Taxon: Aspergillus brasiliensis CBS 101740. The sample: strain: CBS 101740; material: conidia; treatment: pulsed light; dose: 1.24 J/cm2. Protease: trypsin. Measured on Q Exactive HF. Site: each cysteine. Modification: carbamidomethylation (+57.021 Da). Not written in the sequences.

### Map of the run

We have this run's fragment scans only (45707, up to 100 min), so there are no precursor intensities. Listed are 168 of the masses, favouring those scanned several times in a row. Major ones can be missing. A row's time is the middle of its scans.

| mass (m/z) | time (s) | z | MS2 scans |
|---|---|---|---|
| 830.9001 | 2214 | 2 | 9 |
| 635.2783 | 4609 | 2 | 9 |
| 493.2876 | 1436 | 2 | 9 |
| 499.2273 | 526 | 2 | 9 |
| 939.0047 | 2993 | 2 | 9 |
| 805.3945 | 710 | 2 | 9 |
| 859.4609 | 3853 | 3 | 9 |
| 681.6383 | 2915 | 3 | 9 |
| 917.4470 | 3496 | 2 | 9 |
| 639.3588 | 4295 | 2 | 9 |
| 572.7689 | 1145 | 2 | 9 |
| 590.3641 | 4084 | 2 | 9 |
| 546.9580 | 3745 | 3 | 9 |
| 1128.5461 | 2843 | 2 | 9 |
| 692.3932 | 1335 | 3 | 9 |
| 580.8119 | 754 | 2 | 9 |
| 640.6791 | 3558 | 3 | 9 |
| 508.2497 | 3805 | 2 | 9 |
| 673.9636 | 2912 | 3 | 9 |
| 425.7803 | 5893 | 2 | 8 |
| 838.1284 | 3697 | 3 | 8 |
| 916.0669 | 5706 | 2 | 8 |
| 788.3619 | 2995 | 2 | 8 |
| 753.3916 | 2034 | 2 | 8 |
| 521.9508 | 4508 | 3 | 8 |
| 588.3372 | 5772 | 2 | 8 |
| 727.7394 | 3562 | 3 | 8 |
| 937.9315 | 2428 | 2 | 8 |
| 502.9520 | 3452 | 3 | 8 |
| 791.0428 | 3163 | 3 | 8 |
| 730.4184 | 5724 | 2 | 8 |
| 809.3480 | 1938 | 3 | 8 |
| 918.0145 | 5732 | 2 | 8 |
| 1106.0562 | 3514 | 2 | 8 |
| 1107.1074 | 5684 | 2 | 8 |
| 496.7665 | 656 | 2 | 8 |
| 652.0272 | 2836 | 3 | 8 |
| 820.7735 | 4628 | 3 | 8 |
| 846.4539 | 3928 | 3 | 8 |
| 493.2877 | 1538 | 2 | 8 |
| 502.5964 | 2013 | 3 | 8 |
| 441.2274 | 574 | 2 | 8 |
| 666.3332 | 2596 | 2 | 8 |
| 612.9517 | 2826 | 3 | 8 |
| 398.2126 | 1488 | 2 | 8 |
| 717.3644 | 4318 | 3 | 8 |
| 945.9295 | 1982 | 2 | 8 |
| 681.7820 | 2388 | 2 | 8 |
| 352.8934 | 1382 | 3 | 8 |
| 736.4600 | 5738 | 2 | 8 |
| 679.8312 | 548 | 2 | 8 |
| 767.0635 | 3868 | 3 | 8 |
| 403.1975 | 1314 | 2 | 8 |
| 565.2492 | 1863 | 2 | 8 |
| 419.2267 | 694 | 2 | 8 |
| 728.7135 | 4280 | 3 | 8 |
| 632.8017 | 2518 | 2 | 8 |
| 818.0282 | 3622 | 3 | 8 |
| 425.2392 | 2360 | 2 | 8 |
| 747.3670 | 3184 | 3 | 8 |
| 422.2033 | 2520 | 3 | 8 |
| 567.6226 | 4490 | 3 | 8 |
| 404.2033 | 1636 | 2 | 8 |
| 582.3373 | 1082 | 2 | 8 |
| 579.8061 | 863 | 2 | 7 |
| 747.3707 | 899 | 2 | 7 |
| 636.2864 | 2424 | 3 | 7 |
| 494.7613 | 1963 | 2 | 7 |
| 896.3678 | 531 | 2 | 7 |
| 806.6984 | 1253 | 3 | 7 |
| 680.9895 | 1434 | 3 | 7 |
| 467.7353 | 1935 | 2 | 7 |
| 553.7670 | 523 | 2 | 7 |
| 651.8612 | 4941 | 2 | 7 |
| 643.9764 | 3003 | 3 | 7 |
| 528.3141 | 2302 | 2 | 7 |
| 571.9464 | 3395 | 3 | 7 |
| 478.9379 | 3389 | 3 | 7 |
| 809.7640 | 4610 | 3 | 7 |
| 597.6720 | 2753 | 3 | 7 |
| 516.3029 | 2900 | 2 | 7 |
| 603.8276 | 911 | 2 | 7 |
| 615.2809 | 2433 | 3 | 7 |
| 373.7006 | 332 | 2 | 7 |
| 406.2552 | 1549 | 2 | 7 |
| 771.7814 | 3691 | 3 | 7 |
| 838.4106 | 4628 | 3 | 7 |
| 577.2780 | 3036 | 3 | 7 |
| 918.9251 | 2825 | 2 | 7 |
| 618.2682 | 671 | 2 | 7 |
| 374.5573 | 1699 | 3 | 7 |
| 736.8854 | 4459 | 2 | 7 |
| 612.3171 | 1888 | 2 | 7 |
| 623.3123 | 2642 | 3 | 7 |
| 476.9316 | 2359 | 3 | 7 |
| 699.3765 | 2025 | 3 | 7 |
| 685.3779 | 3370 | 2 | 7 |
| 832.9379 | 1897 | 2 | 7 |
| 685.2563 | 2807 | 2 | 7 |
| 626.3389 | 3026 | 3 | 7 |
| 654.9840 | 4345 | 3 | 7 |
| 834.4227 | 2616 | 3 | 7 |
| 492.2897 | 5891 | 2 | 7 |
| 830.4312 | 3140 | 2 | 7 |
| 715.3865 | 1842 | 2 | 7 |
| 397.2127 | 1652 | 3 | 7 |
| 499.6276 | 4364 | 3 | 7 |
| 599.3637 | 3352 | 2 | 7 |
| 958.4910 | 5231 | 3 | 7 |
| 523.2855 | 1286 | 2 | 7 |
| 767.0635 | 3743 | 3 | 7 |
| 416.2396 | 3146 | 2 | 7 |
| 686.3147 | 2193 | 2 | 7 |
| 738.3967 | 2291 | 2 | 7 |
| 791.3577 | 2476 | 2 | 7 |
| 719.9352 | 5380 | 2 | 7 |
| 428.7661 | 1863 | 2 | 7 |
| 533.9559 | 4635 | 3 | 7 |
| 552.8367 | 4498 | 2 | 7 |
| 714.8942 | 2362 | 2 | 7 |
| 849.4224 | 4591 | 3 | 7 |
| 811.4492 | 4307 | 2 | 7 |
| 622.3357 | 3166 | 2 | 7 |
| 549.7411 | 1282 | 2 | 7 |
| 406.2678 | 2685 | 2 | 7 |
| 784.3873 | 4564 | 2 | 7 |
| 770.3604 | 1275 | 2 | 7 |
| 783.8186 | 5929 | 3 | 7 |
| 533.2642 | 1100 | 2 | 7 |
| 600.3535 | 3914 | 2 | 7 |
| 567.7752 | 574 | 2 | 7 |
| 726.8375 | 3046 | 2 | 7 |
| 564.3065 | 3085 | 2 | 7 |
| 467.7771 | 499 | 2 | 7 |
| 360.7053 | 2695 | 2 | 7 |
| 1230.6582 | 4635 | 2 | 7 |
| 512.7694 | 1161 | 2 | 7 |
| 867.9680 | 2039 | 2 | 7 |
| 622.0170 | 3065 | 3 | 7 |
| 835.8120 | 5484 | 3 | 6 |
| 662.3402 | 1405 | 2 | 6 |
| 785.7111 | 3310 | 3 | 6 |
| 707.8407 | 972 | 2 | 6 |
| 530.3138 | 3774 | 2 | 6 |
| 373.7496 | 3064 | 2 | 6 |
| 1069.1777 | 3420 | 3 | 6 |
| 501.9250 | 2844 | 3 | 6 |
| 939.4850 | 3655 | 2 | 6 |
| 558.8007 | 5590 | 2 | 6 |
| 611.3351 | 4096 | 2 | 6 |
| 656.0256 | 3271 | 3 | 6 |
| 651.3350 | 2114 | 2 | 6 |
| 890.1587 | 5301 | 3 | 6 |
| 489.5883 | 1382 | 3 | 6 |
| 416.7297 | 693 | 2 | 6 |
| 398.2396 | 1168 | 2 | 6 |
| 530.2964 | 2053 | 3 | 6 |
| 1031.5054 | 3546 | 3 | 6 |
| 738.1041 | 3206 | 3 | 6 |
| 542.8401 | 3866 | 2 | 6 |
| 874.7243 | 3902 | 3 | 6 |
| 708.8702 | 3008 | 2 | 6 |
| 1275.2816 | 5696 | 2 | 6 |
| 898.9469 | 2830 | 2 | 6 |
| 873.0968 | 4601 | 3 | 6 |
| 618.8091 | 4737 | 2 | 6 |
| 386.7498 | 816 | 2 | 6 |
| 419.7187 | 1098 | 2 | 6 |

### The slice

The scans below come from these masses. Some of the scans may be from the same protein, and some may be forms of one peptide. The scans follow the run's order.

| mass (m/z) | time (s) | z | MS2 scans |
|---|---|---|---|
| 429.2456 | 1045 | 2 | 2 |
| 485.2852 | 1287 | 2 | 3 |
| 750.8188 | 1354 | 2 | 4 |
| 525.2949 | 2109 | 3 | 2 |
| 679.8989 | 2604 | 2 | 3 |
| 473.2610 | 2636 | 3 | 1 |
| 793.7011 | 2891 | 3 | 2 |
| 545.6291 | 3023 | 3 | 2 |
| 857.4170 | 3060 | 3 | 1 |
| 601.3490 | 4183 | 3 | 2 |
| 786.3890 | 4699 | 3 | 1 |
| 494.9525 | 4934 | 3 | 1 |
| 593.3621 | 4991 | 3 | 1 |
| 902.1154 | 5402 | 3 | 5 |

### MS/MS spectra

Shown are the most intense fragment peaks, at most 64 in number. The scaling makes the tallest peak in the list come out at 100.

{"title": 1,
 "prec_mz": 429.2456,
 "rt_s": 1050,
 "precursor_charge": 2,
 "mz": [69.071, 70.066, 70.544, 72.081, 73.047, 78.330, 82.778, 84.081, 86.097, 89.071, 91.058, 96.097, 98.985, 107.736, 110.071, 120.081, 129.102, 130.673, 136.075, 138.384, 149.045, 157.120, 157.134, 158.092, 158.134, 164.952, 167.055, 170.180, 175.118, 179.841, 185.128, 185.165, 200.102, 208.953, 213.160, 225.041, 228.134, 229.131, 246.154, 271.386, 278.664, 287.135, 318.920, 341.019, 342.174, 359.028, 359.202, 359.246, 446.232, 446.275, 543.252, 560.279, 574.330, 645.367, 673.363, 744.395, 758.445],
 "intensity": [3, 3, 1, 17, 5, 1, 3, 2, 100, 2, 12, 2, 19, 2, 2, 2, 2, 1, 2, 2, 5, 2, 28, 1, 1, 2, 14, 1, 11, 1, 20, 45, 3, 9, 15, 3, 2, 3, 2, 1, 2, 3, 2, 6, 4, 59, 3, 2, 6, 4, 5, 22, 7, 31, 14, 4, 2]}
Best match: IAINSPSR
Assignment confidence: confident
Next best: -
Source protein: 40S ribosomal protein S7 (ASPBRDRAFT_38579, A0A1L9UWV4)
Ions assigned:
L/I immonium: 86.097
a2+: 157.134
y5+: 560.279
b2+: 185.128
y6+: 673.363
y1+: 175.118
y4+: 446.232
y5-NH3+: 543.252
y7+: 744.395
y3-NH3+: 342.174
y3+: 359.202
P immonium: 70.066
int(IN): 228.134
y1-NH3+: 158.092

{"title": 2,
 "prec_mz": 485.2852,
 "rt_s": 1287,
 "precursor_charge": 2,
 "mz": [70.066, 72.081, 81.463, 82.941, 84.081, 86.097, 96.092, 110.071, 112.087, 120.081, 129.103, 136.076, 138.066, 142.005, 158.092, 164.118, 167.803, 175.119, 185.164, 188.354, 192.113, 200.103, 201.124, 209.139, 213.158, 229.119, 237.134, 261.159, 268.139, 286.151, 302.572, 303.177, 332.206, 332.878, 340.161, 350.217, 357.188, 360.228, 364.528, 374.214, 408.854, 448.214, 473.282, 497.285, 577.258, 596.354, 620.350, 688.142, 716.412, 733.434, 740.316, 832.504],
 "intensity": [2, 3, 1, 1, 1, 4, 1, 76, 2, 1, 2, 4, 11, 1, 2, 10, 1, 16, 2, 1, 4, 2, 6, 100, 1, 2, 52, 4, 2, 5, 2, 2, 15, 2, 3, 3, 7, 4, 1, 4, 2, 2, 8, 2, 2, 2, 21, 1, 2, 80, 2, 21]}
Best match: HVLFVAQR
Assignment confidence: confident
Next best: -
Source protein: 40S ribosomal protein S7 (ASPBRDRAFT_38579, A0A1L9UWV4)
Ions assigned:
a2+: 209.139
y6+: 733.434
H immonium: 110.071
b2+: 237.134
y7+: 832.504
y5+: 620.350
y1+: 175.119
b3-H2O+: 332.206
y4+: 473.282
y3-NH3+: 357.188
y2-NH3+: 286.151
int(LF): 261.159
L/I immonium: 86.097
y3+: 374.214
int(VLF): 360.228
b3+: 350.217
V immonium: 72.081
b4+: 497.285
R-NH3 immonium: 112.087
int(VL-CO): 185.164
int(AQ): 200.103
y1-NH3+: 158.092
y6-NH3+: 716.412
b5+: 596.354
y2+: 303.177
int(VL): 213.158
F immonium: 120.081

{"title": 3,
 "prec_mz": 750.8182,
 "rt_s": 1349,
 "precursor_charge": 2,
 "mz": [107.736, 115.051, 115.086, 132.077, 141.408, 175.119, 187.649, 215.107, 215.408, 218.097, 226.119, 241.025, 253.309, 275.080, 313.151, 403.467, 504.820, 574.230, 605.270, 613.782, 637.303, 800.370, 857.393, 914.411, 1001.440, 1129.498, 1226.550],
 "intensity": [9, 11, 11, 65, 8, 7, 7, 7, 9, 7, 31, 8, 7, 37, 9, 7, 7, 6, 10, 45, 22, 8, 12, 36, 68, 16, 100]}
Best match: no confident match

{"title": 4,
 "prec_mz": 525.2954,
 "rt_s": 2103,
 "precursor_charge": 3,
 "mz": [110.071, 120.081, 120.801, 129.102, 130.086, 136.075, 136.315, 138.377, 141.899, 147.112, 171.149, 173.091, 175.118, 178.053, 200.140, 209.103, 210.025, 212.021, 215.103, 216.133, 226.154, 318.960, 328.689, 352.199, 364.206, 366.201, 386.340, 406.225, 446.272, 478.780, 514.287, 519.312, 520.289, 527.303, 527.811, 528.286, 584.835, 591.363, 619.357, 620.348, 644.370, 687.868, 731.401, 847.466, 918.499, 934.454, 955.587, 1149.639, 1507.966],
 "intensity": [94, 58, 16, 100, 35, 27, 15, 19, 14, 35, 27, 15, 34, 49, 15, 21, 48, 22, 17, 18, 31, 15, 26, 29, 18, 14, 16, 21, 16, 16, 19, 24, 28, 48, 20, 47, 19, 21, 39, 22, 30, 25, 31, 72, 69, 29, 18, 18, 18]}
Best match: RLYSVLDAHLATSK
Assignment confidence: confident
Next best: -
Source protein: Glutathione S-transferase (ASPBRDRAFT_38559, A0A1L9UWS4)
Ions assigned:
y1-H2O+: 129.102
H immonium: 110.071
b7+: 847.466
b8+: 918.499
b9++: 528.286
b5+: 619.357
y1-NH3+: 130.086
y1+: 147.112
b4+: 520.289
Y immonium: 136.075
y6++: 328.689
y5+: 519.312
b11++: 620.348
a5+: 591.363
y4+: 406.225
int(AH): 209.103
b10++: 584.835
y7++: 364.206
y2-H2O+: 216.133
int(AT): 173.091

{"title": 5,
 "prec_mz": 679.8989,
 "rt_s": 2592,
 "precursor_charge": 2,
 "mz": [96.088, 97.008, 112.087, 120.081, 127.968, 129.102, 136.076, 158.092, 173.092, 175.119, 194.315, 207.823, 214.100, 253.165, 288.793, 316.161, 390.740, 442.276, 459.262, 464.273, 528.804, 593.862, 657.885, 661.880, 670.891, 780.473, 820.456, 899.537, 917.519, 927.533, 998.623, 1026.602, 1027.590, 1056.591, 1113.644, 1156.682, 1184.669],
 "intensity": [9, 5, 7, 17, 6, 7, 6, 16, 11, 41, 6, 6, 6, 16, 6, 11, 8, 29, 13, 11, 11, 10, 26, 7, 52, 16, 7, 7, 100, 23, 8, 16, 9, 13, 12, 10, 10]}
Best match: ATLRPLQFVSAR
Assignment confidence: confident
Next best: -
Source protein: 40S ribosomal protein S7 (ASPBRDRAFT_38579, A0A1L9UWV4)
Ions assigned:
y8+: 917.519
p-H2O++: 670.891
y1+: 175.119
b4+: 442.276
b8+: 927.533
F immonium: 120.081
b9+: 1026.602
y1-NH3+: 158.092
b7+: 780.473
y8++: 459.262
y9-NH3+: 1056.591
b10+: 1113.644
b8++: 464.273
y9-NH3++: 528.804
b2+: 173.092
y3-NH3+: 316.161
a11+: 1156.682
b11+: 1184.669
y10++: 593.862
b7++: 390.740
y7+: 820.456
R-NH3 immonium: 112.087

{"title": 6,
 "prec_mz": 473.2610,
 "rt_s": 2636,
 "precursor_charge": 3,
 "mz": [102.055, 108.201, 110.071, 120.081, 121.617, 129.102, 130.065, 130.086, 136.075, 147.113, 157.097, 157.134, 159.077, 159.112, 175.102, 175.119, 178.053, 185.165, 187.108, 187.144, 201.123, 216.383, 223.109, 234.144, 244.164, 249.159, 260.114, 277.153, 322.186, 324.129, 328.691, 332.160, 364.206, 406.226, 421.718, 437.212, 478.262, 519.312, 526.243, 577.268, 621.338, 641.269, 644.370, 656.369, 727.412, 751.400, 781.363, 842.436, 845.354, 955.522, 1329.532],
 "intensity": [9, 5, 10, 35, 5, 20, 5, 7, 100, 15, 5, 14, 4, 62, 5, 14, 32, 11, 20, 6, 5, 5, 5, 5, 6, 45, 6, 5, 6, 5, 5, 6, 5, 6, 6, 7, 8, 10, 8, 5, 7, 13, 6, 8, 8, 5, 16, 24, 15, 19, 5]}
Relative to scan 4, the neutral mass is about 156.10 Da lighter. Shared peaks include that scan's y1+, y4+, y5+, y6++ and y7++.
Best match: LYSVLDAHLATSK
Assignment confidence: confident
Next best: -
Source protein: Glutathione S-transferase (ASPBRDRAFT_38559, A0A1L9UWS4)
Ions assigned:
Y immonium: 136.075
int(SV-CO): 159.112
a2+: 249.159
y8+: 842.436
y1-H2O+: 129.102
int(SV): 187.108
y9+: 955.522
y1+: 147.113
y5+: 519.312
H immonium: 110.071
y6+: 656.369
y9++: 478.262
y7+: 727.412
y1-NH3+: 130.086
int(LDAH): 437.212
y8++: 421.718
y4+: 406.226
int(AHL): 322.186
y6++: 328.691
int(DAH): 324.129
b2+: 277.153
y7++: 364.206
y2+: 234.144

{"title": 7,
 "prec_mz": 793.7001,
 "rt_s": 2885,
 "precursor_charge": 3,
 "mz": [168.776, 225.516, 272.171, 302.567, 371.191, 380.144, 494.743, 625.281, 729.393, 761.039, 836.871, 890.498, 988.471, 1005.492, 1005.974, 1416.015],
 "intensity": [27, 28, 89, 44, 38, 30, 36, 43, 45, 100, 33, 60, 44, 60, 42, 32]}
Best match: unidentified

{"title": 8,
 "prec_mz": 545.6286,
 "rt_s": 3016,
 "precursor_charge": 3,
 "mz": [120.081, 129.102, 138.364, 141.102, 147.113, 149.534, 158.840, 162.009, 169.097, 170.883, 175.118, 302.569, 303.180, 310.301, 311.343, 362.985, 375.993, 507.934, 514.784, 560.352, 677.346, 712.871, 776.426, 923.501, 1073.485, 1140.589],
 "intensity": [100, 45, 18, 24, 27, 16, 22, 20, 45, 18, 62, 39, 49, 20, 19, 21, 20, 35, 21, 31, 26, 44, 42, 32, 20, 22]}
Best match: IPALTDTFTDGSKIR
Assignment confidence: probable
Next best: -
Source protein: Glutathione S-transferase (ASPBRDRAFT_38559, A0A1L9UWS4)
Ions assigned:
F immonium: 120.081
y1+: 175.118
int(PA): 169.097
y13++: 712.871
y7+: 776.426
y14+++: 507.934
y8+: 923.501
y5+: 560.352
y12++: 677.346
int(PA-CO): 141.102

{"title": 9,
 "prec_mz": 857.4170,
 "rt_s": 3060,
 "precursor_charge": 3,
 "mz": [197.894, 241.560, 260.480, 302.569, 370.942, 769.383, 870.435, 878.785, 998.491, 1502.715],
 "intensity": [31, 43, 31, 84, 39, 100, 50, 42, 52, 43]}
Best match: TCDIKVPTQDINWQTPQGGEGPK picked at isotope +1
Assignment confidence: possible
Next best: -
Source protein: Electron transfer flavoprotein-ubiquinone oxidoreductase (ASPBRDRAFT_177828, A0A1L9UK02), if the peptide is right
Ions assigned:
y8+: 769.383
y10+: 998.491
y9+: 870.435

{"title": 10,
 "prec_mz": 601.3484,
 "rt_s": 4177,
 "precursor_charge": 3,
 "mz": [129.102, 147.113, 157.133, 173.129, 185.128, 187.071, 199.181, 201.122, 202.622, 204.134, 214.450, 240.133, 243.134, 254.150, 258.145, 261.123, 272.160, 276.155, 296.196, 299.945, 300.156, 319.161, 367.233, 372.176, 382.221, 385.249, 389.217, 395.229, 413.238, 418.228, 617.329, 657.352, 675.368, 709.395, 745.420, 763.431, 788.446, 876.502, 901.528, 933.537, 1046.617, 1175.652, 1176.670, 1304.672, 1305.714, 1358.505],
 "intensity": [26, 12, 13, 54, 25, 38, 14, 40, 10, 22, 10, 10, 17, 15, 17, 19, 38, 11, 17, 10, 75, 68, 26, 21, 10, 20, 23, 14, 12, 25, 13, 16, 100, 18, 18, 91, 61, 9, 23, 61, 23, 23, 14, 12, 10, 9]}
Best match: ISIALEELGLPYKVEK
Assignment confidence: confident
Next best: -
Source protein: Glutathione S-transferase (ASPBRDRAFT_38559, A0A1L9UWS4)
Ions assigned:
y6+: 763.431
int(ELG): 300.156
y8+: 933.537
a2+: 173.129
b2+: 201.122
int(SIA): 272.160
b4-H2O+: 367.233
y1-H2O+: 129.102
y10+: 1175.652
y9+: 1046.617
int(PYK): 389.217
int(LEE): 372.176
b4+: 385.249
y6-H2O+: 745.420
y12++: 709.395
b3-H2O+: 296.196
y2-H2O+: 258.145
int(SIA-H2O): 254.150
int(PYKVE): 617.329
y1+: 147.113
int(ELGL): 413.238
y2+: 276.155
y6++: 382.221
y7+: 876.502

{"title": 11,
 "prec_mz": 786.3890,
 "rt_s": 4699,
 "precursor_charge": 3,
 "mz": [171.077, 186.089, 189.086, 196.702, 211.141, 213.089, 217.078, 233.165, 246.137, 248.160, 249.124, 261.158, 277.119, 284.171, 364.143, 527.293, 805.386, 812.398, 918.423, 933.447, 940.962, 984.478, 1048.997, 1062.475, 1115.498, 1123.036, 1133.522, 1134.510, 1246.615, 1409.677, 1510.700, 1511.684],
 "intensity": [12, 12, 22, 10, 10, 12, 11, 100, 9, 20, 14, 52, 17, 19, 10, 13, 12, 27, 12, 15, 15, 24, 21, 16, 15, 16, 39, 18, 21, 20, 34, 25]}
Best match: LFESGSILTYLAEQYDKDHK
Assignment confidence: probable
Next best: -
Source protein: Glutathione S-transferase (ASPBRDRAFT_38559, A0A1L9UWS4)
Ions assigned:
a2+: 233.165
b2+: 261.158
y9+: 1133.522
y12+: 1510.700
y13++: 812.398
y17++: 984.478
y10+: 1246.615
y18++: 1048.997
y11+: 1409.677
y2+: 284.171
int(FE): 277.119
y8+: 1062.475
y7+: 933.447
y9-H2O+: 1115.498
y16++: 940.962
int(FE-CO): 249.124
y4+: 527.293
y6+: 805.386

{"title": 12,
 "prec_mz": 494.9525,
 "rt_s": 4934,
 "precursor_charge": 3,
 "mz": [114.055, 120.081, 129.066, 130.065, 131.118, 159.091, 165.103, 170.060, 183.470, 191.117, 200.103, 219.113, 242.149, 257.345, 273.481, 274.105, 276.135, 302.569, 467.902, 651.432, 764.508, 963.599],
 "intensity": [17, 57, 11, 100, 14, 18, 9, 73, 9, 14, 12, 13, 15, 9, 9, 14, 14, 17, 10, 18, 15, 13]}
Best match: SGEVFAQLLHLLR
Assignment confidence: probable
Next best: -
Source protein: Potassium channel tetramerisation-type BTB domain-containing protein (ASPBRDRAFT_52639, A0A1L9USH5)
Ions assigned:
F immonium: 120.081
y5+: 651.432
y6+: 764.508
b3+: 274.105
y8+: 963.599

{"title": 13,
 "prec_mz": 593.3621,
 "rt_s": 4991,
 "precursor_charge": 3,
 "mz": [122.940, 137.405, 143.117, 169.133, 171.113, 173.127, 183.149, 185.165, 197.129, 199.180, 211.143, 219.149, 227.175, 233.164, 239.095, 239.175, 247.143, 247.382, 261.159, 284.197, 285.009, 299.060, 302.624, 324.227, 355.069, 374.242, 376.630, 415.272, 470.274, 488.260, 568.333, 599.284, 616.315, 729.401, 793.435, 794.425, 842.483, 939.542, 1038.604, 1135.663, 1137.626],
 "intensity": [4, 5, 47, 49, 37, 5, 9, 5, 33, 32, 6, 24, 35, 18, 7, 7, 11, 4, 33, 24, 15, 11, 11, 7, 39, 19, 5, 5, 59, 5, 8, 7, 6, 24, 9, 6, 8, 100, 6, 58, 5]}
Best match: AVIIFVPVPLLQGFHK
Assignment confidence: confident
Next best: -
Source protein: 40S ribosomal protein S7 (ASPBRDRAFT_38579, A0A1L9UWV4)
Ions assigned:
y8+: 939.542
y8++: 470.274
y10+: 1135.663
int(VP-CO): 169.133
a2+: 143.117
b2+: 171.113
int(II): 227.175
int(VP): 197.129
int(IF): 261.159
int(II-CO): 199.180
b3+: 284.197
int(FV-CO): 219.149
y6+: 729.401
int(IIF): 374.242
int(IF-CO): 233.164
int(FV): 247.143
int(PL-CO): 183.149
y7+: 842.483
y10++: 568.333
y5-NH3+: 599.284
int(PLL): 324.227
y9+: 1038.604
y5+: 616.315
int(PL): 211.143
y4+: 488.260

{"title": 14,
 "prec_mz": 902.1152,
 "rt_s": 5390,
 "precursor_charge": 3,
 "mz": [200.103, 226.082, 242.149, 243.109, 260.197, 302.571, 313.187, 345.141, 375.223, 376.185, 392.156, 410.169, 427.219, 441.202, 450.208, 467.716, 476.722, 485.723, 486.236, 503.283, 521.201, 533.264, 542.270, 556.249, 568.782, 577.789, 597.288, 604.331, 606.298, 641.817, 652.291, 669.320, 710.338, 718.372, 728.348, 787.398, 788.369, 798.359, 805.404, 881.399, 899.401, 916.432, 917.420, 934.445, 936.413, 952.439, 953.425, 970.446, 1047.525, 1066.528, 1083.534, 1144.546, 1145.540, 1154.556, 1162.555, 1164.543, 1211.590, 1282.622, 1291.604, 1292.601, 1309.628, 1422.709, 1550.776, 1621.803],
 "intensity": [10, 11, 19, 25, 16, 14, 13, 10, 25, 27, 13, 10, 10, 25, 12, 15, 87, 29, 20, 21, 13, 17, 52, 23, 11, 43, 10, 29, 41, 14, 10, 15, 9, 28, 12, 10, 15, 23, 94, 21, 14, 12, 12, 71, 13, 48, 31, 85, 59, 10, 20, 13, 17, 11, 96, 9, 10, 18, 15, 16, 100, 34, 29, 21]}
Best match: QNPSELETAIAGALFDLESNTQDLK
Assignment confidence: confident
Next best: -
Source protein: 40S ribosomal protein S7 (ASPBRDRAFT_38579, A0A1L9UWV4)
Ions assigned:
y11+: 1309.628
y10+: 1162.555
y7+: 805.404
b9+: 970.446
y8+: 934.445
y9+: 1047.525
b9-H2O+: 952.439
y12+: 1422.709
b9-NH3+: 953.425
y5+: 604.331
y14+: 1550.776
y6+: 718.372
int(LFD): 376.185
y3+: 375.223
b2+: 243.109
b7+: 798.359
y15+: 1621.803
y4+: 503.283
b8-H2O+: 881.399
b10+: 1083.534
int(IAG): 242.149
b13+: 1282.622
y10-NH3+: 1145.540
y11-NH3+: 1292.601
y2+: 260.197
b6+: 669.320
y11-H2O+: 1291.604
y7-NH3+: 788.369
b8+: 899.401
int(AIAG): 313.187
y10-H2O+: 1144.546
y8-NH3+: 917.420
y8-H2O+: 916.432
b2-NH3+: 226.082
b11+: 1154.556
b12+: 1211.590
int(PSEL): 427.219
y7-H2O+: 787.398
b6-NH3+: 652.291
y20-NH3++: 1066.528
int(AGA): 200.103
b4-NH3+: 410.169
int(TQD): 345.141

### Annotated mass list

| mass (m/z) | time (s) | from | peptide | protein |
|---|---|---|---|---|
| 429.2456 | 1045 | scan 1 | IAINSPSR | 40S ribosomal protein S7 (A0A1L9UWV4) |
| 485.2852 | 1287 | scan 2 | HVLFVAQR | 40S ribosomal protein S7 (A0A1L9UWV4) |
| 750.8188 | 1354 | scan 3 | unknown | - |
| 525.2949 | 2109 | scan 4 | RLYSVLDAHLATSK | Glutathione S-transferase (A0A1L9UWS4) |
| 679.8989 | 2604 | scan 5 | ATLRPLQFVSAR | 40S ribosomal protein S7 (A0A1L9UWV4) |
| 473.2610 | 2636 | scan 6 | LYSVLDAHLATSK | Glutathione S-transferase (A0A1L9UWS4) |
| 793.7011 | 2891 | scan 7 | unknown | - |
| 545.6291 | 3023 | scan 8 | IPALTDTFTDGSKIR | Glutathione S-transferase (A0A1L9UWS4) |
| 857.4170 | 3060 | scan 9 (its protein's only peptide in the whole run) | TCDIKVPTQDINWQTPQGGEGPK picked at isotope +1 (uncertain) | Electron transfer flavoprotein-ubiquinone oxidoreductase (A0A1L9UK02), if the peptide is right (rests on one peptide) |
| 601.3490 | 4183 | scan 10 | ISIALEELGLPYKVEK | Glutathione S-transferase (A0A1L9UWS4) |
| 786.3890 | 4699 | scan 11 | LFESGSILTYLAEQYDKDHK | Glutathione S-transferase (A0A1L9UWS4) |
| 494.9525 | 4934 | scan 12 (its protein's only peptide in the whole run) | SGEVFAQLLHLLR | Potassium channel tetramerisation-type BTB domain-containing protein (A0A1L9USH5) (rests on one peptide) |
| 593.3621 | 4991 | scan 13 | AVIIFVPVPLLQGFHK | 40S ribosomal protein S7 (A0A1L9UWV4) |
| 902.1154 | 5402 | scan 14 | QNPSELETAIAGALFDLESNTQDLK | 40S ribosomal protein S7 (A0A1L9UWV4) |

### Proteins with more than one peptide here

- Scans 1, 2, 5, 13 and 14: 5 peptides of 40S ribosomal protein S7 (ASPBRDRAFT_38579, A0A1L9UWV4). These scans cover residues 7-51, 61-76 and 93-100 of its 201 residues.
- Scans 4, 6, 8, 10 and 11: 5 peptides of Glutathione S-transferase (ASPBRDRAFT_38559, A0A1L9UWS4). These scans cover residues 19-34, 56-90 and 145-158 of its 250 residues.